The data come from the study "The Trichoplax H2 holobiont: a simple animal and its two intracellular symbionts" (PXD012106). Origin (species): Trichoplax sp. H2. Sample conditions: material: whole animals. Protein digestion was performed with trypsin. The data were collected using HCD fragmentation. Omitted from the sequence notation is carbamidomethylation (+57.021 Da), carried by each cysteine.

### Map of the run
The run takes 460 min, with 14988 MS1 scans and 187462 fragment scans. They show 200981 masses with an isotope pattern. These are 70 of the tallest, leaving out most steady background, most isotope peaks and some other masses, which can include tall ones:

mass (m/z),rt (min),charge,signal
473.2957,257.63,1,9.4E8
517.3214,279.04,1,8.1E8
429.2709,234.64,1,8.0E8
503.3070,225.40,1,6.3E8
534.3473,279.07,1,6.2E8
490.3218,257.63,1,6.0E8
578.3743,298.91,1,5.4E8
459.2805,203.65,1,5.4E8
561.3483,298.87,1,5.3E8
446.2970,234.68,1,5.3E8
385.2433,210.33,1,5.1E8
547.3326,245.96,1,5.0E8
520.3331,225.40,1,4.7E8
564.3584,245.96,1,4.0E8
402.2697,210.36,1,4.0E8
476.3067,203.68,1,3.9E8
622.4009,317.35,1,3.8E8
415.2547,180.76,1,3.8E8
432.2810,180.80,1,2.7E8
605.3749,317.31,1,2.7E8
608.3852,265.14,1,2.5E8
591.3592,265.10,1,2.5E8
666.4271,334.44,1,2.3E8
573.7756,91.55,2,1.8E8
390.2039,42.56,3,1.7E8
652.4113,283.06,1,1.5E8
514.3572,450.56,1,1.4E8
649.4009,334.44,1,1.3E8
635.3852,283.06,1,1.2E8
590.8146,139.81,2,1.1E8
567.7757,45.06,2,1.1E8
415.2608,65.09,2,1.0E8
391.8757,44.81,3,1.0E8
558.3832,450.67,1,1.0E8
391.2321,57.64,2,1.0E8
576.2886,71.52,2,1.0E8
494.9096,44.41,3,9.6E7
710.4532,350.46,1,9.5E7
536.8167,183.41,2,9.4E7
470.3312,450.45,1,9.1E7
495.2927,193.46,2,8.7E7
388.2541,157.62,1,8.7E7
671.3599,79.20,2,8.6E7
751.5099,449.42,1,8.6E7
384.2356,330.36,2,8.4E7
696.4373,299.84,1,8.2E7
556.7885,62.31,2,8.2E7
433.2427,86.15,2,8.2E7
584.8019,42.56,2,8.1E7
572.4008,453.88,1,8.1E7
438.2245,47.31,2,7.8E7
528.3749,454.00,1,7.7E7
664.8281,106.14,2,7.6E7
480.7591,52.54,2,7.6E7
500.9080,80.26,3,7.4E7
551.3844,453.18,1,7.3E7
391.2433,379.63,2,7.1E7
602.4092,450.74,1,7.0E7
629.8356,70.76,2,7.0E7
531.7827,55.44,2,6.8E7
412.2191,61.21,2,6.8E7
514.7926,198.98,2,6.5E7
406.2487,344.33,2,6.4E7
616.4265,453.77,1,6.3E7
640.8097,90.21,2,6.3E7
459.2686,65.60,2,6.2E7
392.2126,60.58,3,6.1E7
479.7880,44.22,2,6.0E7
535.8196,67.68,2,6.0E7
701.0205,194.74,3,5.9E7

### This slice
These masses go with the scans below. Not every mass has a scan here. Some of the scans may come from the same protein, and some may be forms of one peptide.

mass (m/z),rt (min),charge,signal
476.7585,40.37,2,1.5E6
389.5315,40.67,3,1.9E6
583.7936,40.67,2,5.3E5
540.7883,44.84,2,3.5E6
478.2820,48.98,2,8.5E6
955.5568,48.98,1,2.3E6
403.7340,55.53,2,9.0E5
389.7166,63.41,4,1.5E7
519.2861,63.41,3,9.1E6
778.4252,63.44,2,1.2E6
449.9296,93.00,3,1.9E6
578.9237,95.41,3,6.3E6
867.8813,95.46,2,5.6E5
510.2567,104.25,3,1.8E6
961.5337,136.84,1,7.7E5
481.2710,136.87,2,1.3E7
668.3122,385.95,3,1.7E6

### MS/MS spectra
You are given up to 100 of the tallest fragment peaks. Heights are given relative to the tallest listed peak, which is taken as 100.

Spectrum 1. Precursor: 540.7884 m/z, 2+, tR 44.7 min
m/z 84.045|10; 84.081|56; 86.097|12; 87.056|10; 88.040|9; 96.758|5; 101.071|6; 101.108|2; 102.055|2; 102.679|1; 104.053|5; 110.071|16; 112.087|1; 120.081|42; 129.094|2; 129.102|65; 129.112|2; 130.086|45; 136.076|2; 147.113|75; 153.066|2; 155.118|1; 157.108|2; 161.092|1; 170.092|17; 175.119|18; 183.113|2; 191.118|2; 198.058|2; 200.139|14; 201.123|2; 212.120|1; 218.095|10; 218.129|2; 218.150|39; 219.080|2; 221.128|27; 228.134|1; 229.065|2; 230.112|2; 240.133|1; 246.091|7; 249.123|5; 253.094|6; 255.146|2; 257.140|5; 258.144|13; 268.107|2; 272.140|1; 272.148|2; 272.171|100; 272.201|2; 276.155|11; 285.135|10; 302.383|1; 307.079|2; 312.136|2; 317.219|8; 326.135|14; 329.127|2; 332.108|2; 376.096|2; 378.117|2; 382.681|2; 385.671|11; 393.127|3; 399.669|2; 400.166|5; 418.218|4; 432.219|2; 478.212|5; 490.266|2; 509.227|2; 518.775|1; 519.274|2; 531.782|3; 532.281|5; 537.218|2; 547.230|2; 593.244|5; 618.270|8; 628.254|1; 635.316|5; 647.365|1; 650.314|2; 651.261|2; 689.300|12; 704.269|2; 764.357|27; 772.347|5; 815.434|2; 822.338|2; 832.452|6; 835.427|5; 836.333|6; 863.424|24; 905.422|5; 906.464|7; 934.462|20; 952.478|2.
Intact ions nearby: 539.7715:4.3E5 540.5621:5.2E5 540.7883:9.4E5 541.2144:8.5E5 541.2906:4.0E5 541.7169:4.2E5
Labelled peaks: y1+ = 147.113, y2+ = 218.150, y3+ = 317.219, y7+ = 832.452, y8++ = 490.266, b2+ = 249.123, b5+ = 635.316, b6+ = 764.357, b6++ = 382.681, b7+ = 863.424, b7++ = 432.219, b8+ = 934.462, y1-H2O+ = 129.102, y1-NH3+ = 130.086, y2-H2O+ = 200.139, y2-NH3+ = 201.123, y7-NH3+ = 815.434, a2+ = 221.128, a7+ = 835.427, a8+ = 906.464, prec-H2O++ = 531.782, prec-NH3++ = 532.281, E-H2O immonium = 84.045, K-NH3 immonium = 84.081, K immonium = 101.108, E immonium = 102.055, R-NH3 immonium = 112.087, F immonium = 120.081, R immonium = 129.112
Match: TFTREEVAK
Assignment confidence: 0.99
Source protein: Cytochrome b5 (TRIADDRAFT_38183, B3S6U7, Trichoplax adhaerens)
Likely interfering peptide: NMM(ox)AACDPR, 2+, precursor 541.21. Ions: y1+ = 175.119, b2+ = 246.091, y2+ = 272.171, b3+ = 393.127, y4+ = 547.230, y5+ = 618.270, y6+ = 689.300, y7+ = 836.333

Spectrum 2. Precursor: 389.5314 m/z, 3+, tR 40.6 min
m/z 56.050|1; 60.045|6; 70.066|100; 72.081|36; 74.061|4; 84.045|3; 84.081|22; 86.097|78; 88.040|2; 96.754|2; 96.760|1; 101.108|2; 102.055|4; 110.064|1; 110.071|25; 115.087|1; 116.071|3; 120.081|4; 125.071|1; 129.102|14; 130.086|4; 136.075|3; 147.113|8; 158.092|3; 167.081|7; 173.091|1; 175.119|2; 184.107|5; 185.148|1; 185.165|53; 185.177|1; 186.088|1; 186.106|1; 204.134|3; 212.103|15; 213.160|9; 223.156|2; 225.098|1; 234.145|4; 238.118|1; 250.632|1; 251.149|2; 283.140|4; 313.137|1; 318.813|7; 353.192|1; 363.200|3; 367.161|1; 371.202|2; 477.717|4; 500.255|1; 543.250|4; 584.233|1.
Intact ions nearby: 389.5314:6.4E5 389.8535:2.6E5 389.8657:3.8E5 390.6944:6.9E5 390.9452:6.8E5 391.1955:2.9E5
Labelled peaks: y1+ = 147.113, y1++ = 74.061, y2+ = 234.145, y3+ = 371.202, y3++ = 186.106, y5+ = 543.250, y9++ = 477.717, y9+++ = 318.813, b2+ = 213.160, y1-H2O+ = 129.102, y1-NH3+ = 130.086, y3-H2O+ = 353.192, a2+ = 185.165, internal-NA-CO = 158.092, internal-PN-CO = 184.107, internal-NA = 186.088, internal-PN = 212.103, internal-HS = 225.098, internal-PNA = 283.140, internal-PNAEGD = 584.233, S immonium = 60.045, P immonium = 70.066, V immonium = 72.081, E-H2O immonium = 84.045, K-NH3 immonium = 84.081, L/I immonium = 86.097, D immonium = 88.040, K immonium = 101.108, E immonium = 102.055, H immonium = 110.071
Match: LVPNAEGDHSK
Assignment confidence: 0.99
Source protein: BHLH domain-containing protein (TRIADDRAFT_62099, B3SCU3, Trichoplax adhaerens)

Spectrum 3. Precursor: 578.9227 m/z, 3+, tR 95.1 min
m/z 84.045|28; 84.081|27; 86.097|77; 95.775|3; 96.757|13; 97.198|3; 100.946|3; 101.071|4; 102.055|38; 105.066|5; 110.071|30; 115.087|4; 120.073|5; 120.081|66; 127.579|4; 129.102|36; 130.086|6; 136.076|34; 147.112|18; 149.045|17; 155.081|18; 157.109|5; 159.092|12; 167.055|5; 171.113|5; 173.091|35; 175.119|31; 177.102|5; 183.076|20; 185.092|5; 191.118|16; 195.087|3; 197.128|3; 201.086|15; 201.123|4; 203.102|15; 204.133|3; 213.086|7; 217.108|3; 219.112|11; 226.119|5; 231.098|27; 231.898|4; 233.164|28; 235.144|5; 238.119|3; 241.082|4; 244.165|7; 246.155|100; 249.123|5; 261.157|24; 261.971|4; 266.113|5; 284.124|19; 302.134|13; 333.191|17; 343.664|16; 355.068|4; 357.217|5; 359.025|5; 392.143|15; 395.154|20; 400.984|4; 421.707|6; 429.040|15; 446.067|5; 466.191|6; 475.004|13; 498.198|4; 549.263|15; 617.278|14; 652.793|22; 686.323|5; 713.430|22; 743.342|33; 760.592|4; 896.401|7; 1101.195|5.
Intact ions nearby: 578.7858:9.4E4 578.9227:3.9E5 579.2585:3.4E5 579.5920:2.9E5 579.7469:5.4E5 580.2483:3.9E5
Labelled peaks: y1+ = 175.119, y2+ = 246.155, y5+ = 549.263, y6+ = 686.323, y6++ = 343.664, y7+ = 743.342, y8++ = 421.707, y11++ = 617.278, y12++ = 652.793, b2+ = 201.086, b3+ = 302.134, y1-H2O+ = 157.109, b2-H2O+ = 183.076, b3-H2O+ = 284.124, a1+ = 102.055, a2+ = 173.091, internal-AF-CO = 191.118, internal-GH = 195.087, internal-TE-CO = 203.102, internal-TE-H2O = 213.086, internal-AF = 219.112, internal-TE = 231.098, internal-FED = 392.143, E-H2O immonium = 84.045, H immonium = 110.071, F immonium = 120.081
Match: EATEAFEDVGHSTDAR
Assignment confidence: 0.99
Source protein: Cytochrome b5 (TRIADDRAFT_38183, B3S6U7, Trichoplax adhaerens)

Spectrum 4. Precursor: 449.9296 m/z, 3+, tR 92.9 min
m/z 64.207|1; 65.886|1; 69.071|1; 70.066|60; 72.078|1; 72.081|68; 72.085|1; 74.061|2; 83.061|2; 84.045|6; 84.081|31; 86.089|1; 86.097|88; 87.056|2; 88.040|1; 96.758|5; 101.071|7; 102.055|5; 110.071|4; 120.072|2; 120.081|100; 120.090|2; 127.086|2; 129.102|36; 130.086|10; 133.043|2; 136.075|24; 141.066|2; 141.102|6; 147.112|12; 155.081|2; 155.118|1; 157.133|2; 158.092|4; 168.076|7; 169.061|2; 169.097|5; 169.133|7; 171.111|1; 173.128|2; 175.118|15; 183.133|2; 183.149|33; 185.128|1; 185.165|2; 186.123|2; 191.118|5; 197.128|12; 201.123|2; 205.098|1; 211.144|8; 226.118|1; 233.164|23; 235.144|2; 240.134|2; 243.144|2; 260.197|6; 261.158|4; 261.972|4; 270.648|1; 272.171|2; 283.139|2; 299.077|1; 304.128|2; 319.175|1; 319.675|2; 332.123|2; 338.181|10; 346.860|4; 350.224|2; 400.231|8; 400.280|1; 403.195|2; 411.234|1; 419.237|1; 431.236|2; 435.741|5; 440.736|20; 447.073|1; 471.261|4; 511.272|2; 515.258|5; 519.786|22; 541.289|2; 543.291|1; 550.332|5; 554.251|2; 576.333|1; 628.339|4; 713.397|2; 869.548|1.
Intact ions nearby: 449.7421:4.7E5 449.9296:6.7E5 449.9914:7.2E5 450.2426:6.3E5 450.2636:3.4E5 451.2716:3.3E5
Labelled peaks: y1+ = 175.118, y2+ = 272.171, y3+ = 400.231, y4+ = 515.258, y5+ = 628.339, y7++ = 435.741, y8++ = 471.261, y9++ = 519.786, y9+++ = 346.860, y10++ = 576.333, b2+ = 197.128, y1-NH3+ = 158.092, y9-NH3++ = 511.272, a2+ = 169.133, internal-PA-CO = 141.102, internal-PA = 169.097, internal-PI-CO = 183.149, internal-PI = 211.144, internal-QP = 226.118, internal-NK = 243.144, internal-PAN = 283.139, internal-PANK = 411.234, P immonium = 70.066, V immonium = 72.081, Q-NH3 immonium = 84.045, K-NH3 immonium = 84.081, L/I immonium = 86.097, N immonium = 87.056, D immonium = 88.040, Q immonium = 101.071
Match: VPIPANKLDQPR
Assignment confidence: 0.99
Source protein: BHLH domain-containing protein (TRIADDRAFT_62099, B3SCU3, Trichoplax adhaerens)

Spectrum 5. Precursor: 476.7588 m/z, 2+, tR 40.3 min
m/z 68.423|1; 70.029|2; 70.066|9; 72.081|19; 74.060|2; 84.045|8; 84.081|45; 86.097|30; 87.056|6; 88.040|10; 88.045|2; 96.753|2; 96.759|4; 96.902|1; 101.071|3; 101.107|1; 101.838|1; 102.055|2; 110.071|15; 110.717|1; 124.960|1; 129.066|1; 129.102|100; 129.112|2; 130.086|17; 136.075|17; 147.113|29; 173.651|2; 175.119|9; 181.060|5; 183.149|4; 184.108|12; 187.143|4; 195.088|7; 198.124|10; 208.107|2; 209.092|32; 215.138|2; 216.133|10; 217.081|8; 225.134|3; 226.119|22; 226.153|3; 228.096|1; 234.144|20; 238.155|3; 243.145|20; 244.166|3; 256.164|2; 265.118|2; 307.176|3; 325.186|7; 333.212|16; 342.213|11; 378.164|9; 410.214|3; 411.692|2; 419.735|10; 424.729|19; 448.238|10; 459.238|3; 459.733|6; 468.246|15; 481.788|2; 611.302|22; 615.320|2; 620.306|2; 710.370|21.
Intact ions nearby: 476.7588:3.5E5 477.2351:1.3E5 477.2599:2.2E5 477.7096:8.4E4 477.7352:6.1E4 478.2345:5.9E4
Labelled peaks: y1+ = 147.113, y2+ = 234.144, y3+ = 333.212, y4+ = 448.238, y5+ = 611.302, y6+ = 710.370, y7++ = 419.735, b2+ = 243.145, b3+ = 342.213, b5+ = 620.306, y1-H2O+ = 129.102, y1-NH3+ = 130.086, y2-H2O+ = 216.133, b2-H2O+ = 225.134, b2-NH3+ = 226.119, b3-NH3+ = 325.186, a1+ = 87.056, prec-NH3++ = 468.246, internal-VYD = 378.164, V immonium = 72.081, K-NH3 immonium = 84.081, D immonium = 88.040, K immonium = 101.107, Y immonium = 136.075
Match: NKVYDVSK
Assignment confidence: 0.99
Source protein: Cytochrome b5 (TRIADDRAFT_38183, B3S6U7, Trichoplax adhaerens)

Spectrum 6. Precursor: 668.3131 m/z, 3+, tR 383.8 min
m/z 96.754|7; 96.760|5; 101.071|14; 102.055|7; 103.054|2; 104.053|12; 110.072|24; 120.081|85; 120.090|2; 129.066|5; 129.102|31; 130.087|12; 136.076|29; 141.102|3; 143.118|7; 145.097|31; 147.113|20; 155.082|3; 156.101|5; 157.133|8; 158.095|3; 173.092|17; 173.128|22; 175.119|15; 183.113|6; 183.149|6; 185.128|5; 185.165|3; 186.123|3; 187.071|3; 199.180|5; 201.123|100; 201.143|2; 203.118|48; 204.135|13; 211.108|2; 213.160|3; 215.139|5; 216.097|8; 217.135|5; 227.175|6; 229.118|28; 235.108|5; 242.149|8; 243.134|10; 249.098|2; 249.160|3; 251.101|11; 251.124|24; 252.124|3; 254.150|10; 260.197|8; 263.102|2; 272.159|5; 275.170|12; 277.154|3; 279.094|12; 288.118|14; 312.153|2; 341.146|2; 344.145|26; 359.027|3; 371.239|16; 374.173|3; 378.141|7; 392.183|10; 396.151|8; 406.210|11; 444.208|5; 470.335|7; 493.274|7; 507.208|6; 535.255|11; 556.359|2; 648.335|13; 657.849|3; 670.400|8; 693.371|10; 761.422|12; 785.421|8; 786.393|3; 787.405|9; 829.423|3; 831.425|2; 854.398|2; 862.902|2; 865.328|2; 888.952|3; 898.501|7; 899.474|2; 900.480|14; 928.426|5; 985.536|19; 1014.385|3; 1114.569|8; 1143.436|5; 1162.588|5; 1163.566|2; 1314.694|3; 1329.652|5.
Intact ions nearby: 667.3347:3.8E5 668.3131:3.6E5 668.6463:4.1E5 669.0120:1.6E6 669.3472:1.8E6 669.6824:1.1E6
Labelled peaks: y1+ = 147.113, y2+ = 204.135, y3+ = 275.170, y4+ = 406.210, y5+ = 535.255, y6+ = 648.335, y7+ = 761.422, y13+ = 1329.652, y16++ = 862.902, y17++ = 928.426, b9+ = 1014.385, b10+ = 1143.436, y1-H2O+ = 129.102, y1-NH3+ = 130.087, y2-H2O+ = 186.123, y16-NH3++ = 854.398, a2+ = 251.124, internal-PGGE = 341.146, internal-LEM = 374.173, internal-EEH-H2O = 378.141, internal-EEH = 396.151, E immonium = 102.055, M immonium = 104.053, H immonium = 110.072, F immonium = 120.081
Match: FMEEHPGGEEVLLEMAGK
Assignment confidence: 0.99
Source protein: Cytochrome b5 (TRIADDRAFT_38183, B3S6U7, Trichoplax adhaerens)
Likely interfering peptide: DIDYLASLESLDNGKPVR, 3+, precursor 669.01. Ions: y1+ = 175.119, b2+ = 229.118, b3+ = 344.145, y3+ = 371.239, b4+ = 507.208, y6+ = 670.400, y7+ = 785.421, y8+ = 898.501, y9+ = 985.536, y12+ = 1314.694

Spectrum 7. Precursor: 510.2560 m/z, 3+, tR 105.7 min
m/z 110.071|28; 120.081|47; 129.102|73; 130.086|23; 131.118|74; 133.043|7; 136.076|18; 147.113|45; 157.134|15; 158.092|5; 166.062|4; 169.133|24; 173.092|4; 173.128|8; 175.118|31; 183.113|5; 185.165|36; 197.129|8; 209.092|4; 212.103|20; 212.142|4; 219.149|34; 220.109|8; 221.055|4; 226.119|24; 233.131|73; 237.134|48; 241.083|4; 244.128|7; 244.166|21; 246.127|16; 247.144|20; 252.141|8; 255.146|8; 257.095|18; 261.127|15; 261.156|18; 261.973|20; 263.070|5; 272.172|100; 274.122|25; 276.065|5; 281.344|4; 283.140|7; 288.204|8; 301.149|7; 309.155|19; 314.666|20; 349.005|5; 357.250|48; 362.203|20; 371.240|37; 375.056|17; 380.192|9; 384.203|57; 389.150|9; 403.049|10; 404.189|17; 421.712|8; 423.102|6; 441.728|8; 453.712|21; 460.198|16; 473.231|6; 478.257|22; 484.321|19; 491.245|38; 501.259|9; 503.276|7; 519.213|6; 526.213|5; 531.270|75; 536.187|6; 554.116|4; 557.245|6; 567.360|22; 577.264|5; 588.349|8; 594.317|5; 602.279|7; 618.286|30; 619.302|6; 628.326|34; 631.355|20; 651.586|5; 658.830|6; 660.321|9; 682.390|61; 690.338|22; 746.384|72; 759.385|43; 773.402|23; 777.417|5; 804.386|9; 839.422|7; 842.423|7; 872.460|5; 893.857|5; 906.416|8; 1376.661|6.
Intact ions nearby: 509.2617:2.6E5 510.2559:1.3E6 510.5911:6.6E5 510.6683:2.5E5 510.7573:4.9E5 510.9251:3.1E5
Labelled peaks: y1+ = 147.113, y2+ = 261.156, y3+ = 362.203, y4+ = 491.245, y4++ = 246.127, y5+ = 619.302, y6+ = 690.338, y7+ = 804.386, b2+ = 237.134, b3+ = 384.203, b4+ = 531.270, b5+ = 628.326, b5++ = 314.666, b7+ = 839.422, y1-H2O+ = 129.102, y1-NH3+ = 130.086, y2-NH3+ = 244.128, y3-NH3++ = 173.092, y4-H2O+ = 473.231, y5-NH3+ = 602.279, y5-H2O++ = 301.149, a4+ = 503.276, internal-PNA = 283.140, internal-PPN = 309.155, internal-PPNA = 380.192, H immonium = 110.071, F immonium = 120.081
Match: VHFFPPNAQETNK
Assignment confidence: 0.99
Source protein: Cytochrome b5 (TRIADDRAFT_38183, B3S6U7, Trichoplax adhaerens)

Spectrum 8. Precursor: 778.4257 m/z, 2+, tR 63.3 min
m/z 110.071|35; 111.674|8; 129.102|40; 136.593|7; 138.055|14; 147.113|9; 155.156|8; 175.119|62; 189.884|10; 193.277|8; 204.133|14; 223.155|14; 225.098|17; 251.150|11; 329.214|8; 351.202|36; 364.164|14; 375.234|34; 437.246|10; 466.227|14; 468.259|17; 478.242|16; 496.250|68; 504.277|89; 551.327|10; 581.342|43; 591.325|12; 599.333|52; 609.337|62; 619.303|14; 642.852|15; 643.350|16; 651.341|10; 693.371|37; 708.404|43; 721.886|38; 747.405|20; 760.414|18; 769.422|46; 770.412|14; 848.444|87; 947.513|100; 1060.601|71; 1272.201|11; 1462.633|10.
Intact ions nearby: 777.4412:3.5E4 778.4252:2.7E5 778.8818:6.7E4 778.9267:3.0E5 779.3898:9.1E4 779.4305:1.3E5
Labelled peaks: y1+ = 175.119, y3+ = 375.234, y4+ = 504.277, y5+ = 619.303, y6+ = 747.405, y7+ = 848.444, y8+ = 947.513, y9+ = 1060.601, y10++ = 599.333, y11++ = 642.852, y12++ = 693.371, y13++ = 721.886, b5+ = 496.250, b6+ = 609.337, b7+ = 708.404, b5-H2O+ = 478.242, b6-H2O+ = 591.325, a5+ = 468.259, a6+ = 581.342, prec-H2O++ = 769.422, internal-HL-CO = 223.155, internal-SH = 225.098, internal-HL = 251.150, H immonium = 110.071, y11++ isotope = 643.350
Match: IGTSHLVTKDESIR
Assignment confidence: 0.99
Source protein: Ribosomal protein L11 (TRIADDRAFT_33922, B3SDH7, Trichoplax adhaerens)

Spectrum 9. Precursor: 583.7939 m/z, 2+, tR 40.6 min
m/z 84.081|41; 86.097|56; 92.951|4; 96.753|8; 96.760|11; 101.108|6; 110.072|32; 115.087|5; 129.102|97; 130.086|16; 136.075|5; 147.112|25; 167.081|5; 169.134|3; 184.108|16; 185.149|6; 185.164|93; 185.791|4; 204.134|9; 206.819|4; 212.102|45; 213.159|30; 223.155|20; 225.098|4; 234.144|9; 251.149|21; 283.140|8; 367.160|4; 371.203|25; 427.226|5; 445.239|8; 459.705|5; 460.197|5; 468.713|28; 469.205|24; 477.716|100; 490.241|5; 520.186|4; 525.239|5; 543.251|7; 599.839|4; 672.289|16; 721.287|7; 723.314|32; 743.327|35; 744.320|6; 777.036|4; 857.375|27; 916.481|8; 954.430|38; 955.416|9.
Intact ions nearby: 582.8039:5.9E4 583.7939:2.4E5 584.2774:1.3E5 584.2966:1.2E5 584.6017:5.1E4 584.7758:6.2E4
Same neutral mass as scan 2, in a different charge state and at about the same time. Shared peaks include scan 2's b2+, y1+, y2+, y3+, y5+ and y9++.
Labelled peaks: y1+ = 147.112, y2+ = 234.144, y3+ = 371.203, y5+ = 543.251, y6+ = 672.289, y7+ = 743.327, y8+ = 857.375, y9+ = 954.430, y9++ = 477.716, b2+ = 213.159, y1-H2O+ = 129.102, y1-NH3+ = 130.086, y4-NH3+ = 469.205, y5-H2O+ = 525.239, y9-H2O++ = 468.713, a2+ = 185.164, internal-PN-CO = 184.108, internal-PN = 212.102, internal-HS = 225.098, internal-PNA = 283.140, K-NH3 immonium = 84.081, L/I immonium = 86.097, K immonium = 101.108, H immonium = 110.072
Match: LVPNAEGDHSK
Assignment confidence: 0.99
Source protein: BHLH domain-containing protein (TRIADDRAFT_62099, B3SCU3, Trichoplax adhaerens)

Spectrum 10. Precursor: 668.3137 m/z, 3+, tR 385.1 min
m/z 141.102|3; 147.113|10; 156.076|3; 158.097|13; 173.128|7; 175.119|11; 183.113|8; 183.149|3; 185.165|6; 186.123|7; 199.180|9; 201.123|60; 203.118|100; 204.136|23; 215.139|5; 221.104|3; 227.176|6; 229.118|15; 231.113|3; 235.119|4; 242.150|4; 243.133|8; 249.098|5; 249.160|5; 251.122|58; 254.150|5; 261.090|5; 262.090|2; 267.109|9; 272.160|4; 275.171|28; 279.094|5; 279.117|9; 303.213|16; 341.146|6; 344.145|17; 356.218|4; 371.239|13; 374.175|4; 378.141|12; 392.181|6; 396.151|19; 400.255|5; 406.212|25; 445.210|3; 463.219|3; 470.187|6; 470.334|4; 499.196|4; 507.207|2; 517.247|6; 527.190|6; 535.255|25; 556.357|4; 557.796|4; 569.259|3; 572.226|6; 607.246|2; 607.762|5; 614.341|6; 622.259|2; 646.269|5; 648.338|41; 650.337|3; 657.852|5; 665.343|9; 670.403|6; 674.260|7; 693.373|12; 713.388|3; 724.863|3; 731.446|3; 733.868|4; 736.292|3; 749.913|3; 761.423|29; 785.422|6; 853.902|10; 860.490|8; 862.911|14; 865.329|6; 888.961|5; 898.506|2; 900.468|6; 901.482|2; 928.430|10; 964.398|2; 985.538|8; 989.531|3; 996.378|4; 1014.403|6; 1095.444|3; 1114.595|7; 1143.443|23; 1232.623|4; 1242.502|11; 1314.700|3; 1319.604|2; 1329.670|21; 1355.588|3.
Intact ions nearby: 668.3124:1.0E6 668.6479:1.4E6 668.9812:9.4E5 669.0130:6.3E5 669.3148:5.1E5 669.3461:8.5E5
The same precursor as scan 6. Recurring here: that scan's y3+, y4+, y5+, y6+, y7+, y13+, y16++ and y17++.
Labelled peaks: y1+ = 147.113, y2+ = 204.136, y3+ = 275.171, y4+ = 406.212, y5+ = 535.255, y6+ = 648.338, y7+ = 761.423, y8+ = 860.490, y9+ = 989.531, y12+ = 1232.623, y13+ = 1329.670, y13++ = 665.343, y14++ = 733.868, y16++ = 862.911, y17++ = 928.430, b2+ = 279.117, b5+ = 674.260, b9+ = 1014.403, b10+ = 1143.443, b10++ = 572.226, b11+ = 1242.502, b12+ = 1355.588, y2-H2O+ = 186.123, y5-H2O+ = 517.247, y14-H2O++ = 724.863, y16-H2O++ = 853.902, b9-H2O+ = 996.378, a2+ = 251.122, a5+ = 646.269, internal-LL-CO = 199.180, internal-LE-CO = 215.139, internal-LL = 227.176, internal-HP = 235.119, internal-LE = 243.133, internal-EH-H2O = 249.098, internal-ME = 261.090, internal-EH = 267.109, internal-PGGE = 341.146, internal-LLE = 356.218, internal-LEM = 374.175, internal-EEH-H2O = 378.141, internal-EEH = 396.151, internal-LEMA = 445.210, internal-PGGEE = 470.187, internal-MEEH = 527.190, internal-PGGEEV = 569.259
Match: FMEEHPGGEEVLLEMAGK
Assignment confidence: 0.99
Source protein: Cytochrome b5 (TRIADDRAFT_38183, B3S6U7, Trichoplax adhaerens)
Likely interfering peptide: DIDYLASLESLDNGKPVR, 3+, precursor 669.01. Ions: y1+ = 175.119, b2+ = 229.118, b3+ = 344.145, y3+ = 371.239, b4+ = 507.207, y5+ = 556.357, y6+ = 670.403, y7+ = 785.422, y8+ = 898.506, y9+ = 985.538, y12+ = 1314.700

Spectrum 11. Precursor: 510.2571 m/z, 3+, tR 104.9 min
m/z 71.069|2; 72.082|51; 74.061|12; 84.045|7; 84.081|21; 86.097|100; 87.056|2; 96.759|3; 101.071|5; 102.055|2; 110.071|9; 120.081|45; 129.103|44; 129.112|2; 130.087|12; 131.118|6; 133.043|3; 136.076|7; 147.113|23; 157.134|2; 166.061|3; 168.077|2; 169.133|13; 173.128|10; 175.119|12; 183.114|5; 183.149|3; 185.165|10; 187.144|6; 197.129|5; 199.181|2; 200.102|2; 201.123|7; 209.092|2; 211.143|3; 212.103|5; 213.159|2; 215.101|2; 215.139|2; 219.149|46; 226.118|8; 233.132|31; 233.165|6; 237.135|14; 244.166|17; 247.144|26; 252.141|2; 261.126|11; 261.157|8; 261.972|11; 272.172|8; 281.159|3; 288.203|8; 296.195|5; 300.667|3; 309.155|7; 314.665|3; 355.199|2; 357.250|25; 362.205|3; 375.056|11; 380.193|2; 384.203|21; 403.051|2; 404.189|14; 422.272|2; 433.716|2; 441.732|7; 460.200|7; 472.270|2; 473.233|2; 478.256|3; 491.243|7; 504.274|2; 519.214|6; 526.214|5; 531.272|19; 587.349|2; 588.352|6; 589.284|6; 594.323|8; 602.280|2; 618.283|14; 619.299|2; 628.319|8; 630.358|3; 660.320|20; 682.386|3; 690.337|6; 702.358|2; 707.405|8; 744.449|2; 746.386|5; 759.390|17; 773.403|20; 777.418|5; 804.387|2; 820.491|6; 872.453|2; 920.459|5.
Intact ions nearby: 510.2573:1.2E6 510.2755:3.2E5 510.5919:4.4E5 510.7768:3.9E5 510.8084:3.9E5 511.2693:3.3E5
The same precursor as scan 7. Recurring here: scan 7's b5++, y1+, y2+, y3+, y4+, y5+, y6+ and y7+.
Labelled peaks: y1+ = 147.113, y1++ = 74.061, y2+ = 261.157, y3+ = 362.205, y4+ = 491.243, y5+ = 619.299, y6+ = 690.337, y7+ = 804.387, b2+ = 237.135, b3+ = 384.203, b4+ = 531.272, b5+ = 628.319, b5++ = 314.665, y1-H2O+ = 129.103, y1-NH3+ = 130.087, y4-H2O+ = 473.233, y5-NH3+ = 602.280, internal-PPN = 309.155, internal-PPNA = 380.193, V immonium = 72.082, E-H2O immonium = 84.045, K-NH3 immonium = 84.081, N immonium = 87.056, Q immonium = 101.071, E immonium = 102.055, H immonium = 110.071, F immonium = 120.081
Match: VHFFPPNAQETNK
Assignment confidence: 0.99
Source protein: Cytochrome b5 (TRIADDRAFT_38183, B3S6U7, Trichoplax adhaerens)

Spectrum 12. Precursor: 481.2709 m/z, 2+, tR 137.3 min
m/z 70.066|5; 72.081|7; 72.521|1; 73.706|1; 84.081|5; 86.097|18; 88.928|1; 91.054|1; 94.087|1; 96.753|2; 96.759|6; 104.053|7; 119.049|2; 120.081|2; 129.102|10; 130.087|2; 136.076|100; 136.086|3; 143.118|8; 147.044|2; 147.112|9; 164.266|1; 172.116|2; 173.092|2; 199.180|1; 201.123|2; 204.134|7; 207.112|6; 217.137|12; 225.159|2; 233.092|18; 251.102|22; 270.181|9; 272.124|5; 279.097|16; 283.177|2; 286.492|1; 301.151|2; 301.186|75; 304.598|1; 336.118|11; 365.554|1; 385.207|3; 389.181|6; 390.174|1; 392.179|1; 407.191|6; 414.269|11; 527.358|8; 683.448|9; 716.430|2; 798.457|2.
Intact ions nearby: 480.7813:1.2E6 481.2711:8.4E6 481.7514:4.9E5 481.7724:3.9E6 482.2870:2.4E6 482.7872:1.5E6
Labelled peaks: y1+ = 147.112, y2+ = 204.134, y3+ = 301.186, y4+ = 414.269, y5+ = 527.358, y7+ = 683.448, b2+ = 279.097, b3+ = 336.118, y1-H2O+ = 129.102, y1-NH3+ = 130.087, y3-H2O+ = 283.177, a2+ = 251.102, internal-GVI = 270.181, internal-DGV = 272.124, internal-DGVI = 385.207, P immonium = 70.066, V immonium = 72.081, K-NH3 immonium = 84.081, L/I immonium = 86.097, Y immonium = 136.076
Match: YDGVILPGK
Assignment confidence: 0.99
Source protein: Ribosomal protein L11 (TRIADDRAFT_33922, B3SDH7, Trichoplax adhaerens)

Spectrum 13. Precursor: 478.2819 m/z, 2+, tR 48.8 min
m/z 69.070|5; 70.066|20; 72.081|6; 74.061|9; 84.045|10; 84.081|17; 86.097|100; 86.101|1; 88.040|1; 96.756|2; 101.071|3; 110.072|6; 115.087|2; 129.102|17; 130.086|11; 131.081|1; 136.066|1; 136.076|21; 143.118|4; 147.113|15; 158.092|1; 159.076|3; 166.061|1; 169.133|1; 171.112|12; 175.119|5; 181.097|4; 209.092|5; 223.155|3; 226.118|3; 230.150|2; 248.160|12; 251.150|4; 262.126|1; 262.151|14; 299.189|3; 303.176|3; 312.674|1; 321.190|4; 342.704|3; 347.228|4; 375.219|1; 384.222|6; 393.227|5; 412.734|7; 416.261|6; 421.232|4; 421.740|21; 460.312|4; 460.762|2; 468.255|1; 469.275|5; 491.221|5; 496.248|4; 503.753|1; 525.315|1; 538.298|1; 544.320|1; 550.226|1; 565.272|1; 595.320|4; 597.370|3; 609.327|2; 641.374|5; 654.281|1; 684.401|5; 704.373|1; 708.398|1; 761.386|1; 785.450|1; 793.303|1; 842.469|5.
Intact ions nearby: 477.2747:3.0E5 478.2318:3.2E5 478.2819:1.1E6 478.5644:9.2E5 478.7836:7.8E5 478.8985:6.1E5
Relative to scan 8, the neutral mass is about 600.29 Da lighter. Shared peaks include scan 8's b5+, b6+ and b7+. Moved by the same mass, divided by the ion's charge: scan 8's y6+ to 147.113 (y1+ here), y7+ to 248.160 (y2+ here), y8+ to 347.228 (y3+ here), y9+ to 460.312 (y4+ here), y10++ to 299.189 (y5++ here).
Labelled peaks: y1+ = 147.113, y2+ = 248.160, y3+ = 347.228, y4+ = 460.312, y5+ = 597.370, y5++ = 299.189, y6+ = 684.401, y6++ = 342.704, y7+ = 785.450, y7++ = 393.227, y8+ = 842.469, y8++ = 421.740, b2+ = 171.112, b5+ = 496.248, b6+ = 609.327, b7+ = 708.398, y1-H2O+ = 129.102, y1-NH3+ = 130.086, y2-H2O+ = 230.150, y7-H2O++ = 384.222, y8-H2O++ = 412.734, a2+ = 143.118, a5+ = 468.255, prec-H2O++ = 469.275, internal-GT-CO = 131.081, internal-GT = 159.076, internal-HL-CO = 223.155, internal-HL = 251.150, V immonium = 72.081, T immonium = 74.061, K-NH3 immonium = 84.081, L/I immonium = 86.097, H immonium = 110.072
Match: IGTSHLVTK
Assignment confidence: 0.99
Source protein: Ribosomal protein L11 (TRIADDRAFT_33922, B3SDH7, Trichoplax adhaerens)

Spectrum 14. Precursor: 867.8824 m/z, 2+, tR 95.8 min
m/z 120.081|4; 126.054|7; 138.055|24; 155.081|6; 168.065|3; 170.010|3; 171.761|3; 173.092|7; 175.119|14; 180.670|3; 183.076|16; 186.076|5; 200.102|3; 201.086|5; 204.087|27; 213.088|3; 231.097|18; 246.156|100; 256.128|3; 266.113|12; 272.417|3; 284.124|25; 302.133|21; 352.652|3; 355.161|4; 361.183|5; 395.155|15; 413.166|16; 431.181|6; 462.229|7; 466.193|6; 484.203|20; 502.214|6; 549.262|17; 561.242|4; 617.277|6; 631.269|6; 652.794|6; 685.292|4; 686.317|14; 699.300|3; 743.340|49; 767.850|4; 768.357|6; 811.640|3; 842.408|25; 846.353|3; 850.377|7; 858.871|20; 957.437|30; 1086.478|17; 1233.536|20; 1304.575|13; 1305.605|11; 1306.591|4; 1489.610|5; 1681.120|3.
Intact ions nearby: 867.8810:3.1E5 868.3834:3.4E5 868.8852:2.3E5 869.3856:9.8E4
The same neutral mass as scan 3, at another charge. Shared peaks include that scan's b3+, y1+, y2+, y5+, y6+, y7+, y11++ and y12++.
Labelled peaks: y1+ = 175.119, y2+ = 246.156, y3+ = 361.183, y4+ = 462.229, y5+ = 549.262, y6+ = 686.317, y7+ = 743.340, y8+ = 842.408, y9+ = 957.437, y10+ = 1086.478, y11+ = 1233.536, y11++ = 617.277, y12+ = 1304.575, y12++ = 652.794, y14++ = 767.850, b2+ = 201.086, b3+ = 302.133, b4+ = 431.181, b5+ = 502.214, b14+ = 1489.610, b2-H2O+ = 183.076, b3-H2O+ = 284.124, b4-H2O+ = 413.166, b5-H2O+ = 484.203, b6-H2O+ = 631.269, a2+ = 173.092, prec-H2O++ = 858.871, internal-TE-H2O = 213.088, internal-TE = 231.097, F immonium = 120.081, y14++ isotope = 768.357
Match: EATEAFEDVGHSTDAR
Assignment confidence: 0.99
Source protein: Cytochrome b5 (TRIADDRAFT_38183, B3S6U7, Trichoplax adhaerens)

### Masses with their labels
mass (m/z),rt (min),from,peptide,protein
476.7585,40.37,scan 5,NKVYDVSK,Cytochrome b5 (B3S6U7)
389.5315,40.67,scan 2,LVPNAEGDHSK,BHLH domain-containing protein (B3SCU3)
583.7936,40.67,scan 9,LVPNAEGDHSK,BHLH domain-containing protein (B3SCU3)
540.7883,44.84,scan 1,TFTREEVAK,Cytochrome b5 (B3S6U7)
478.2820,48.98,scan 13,IGTSHLVTK,Ribosomal protein L11 (B3SDH7)
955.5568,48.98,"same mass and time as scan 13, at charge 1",IGTSHLVTK,Ribosomal protein L11 (B3SDH7)
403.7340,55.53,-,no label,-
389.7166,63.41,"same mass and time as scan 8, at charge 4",IGTSHLVTKDESIR,Ribosomal protein L11 (B3SDH7)
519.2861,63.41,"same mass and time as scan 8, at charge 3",IGTSHLVTKDESIR,Ribosomal protein L11 (B3SDH7)
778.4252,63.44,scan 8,IGTSHLVTKDESIR,Ribosomal protein L11 (B3SDH7)
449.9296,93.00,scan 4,VPIPANKLDQPR,BHLH domain-containing protein (B3SCU3)
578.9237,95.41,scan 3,EATEAFEDVGHSTDAR,Cytochrome b5 (B3S6U7)
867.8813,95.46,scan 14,EATEAFEDVGHSTDAR,Cytochrome b5 (B3S6U7)
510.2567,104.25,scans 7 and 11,VHFFPPNAQETNK,Cytochrome b5 (B3S6U7)
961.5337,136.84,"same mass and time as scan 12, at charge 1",YDGVILPGK,Ribosomal protein L11 (B3SDH7)
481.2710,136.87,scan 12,YDGVILPGK,Ribosomal protein L11 (B3SDH7)
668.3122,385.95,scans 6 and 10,FMEEHPGGEEVLLEMAGK,Cytochrome b5 (B3S6U7)

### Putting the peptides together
- Scans 1, 3, 5, 6, 7, 10, 11 and 14: 5 peptides of Cytochrome b5 (TRIADDRAFT_38183, B3S6U7, Trichoplax adhaerens). These scans cover residues 9-17, 30-71 and 94-106 of its 132 residues.
- Scans 2, 4 and 9: 2 peptides of BHLH domain-containing protein (TRIADDRAFT_62099, B3SCU3, Trichoplax adhaerens). These scans cover residues 21-32 and 64-74 of its 146 residues.
- Scans 8, 12 and 13: 3 peptides of Ribosomal protein L11 (TRIADDRAFT_33922, B3SDH7, Trichoplax adhaerens). These scans cover residues 140-153 and 159-167 of its 169 residues.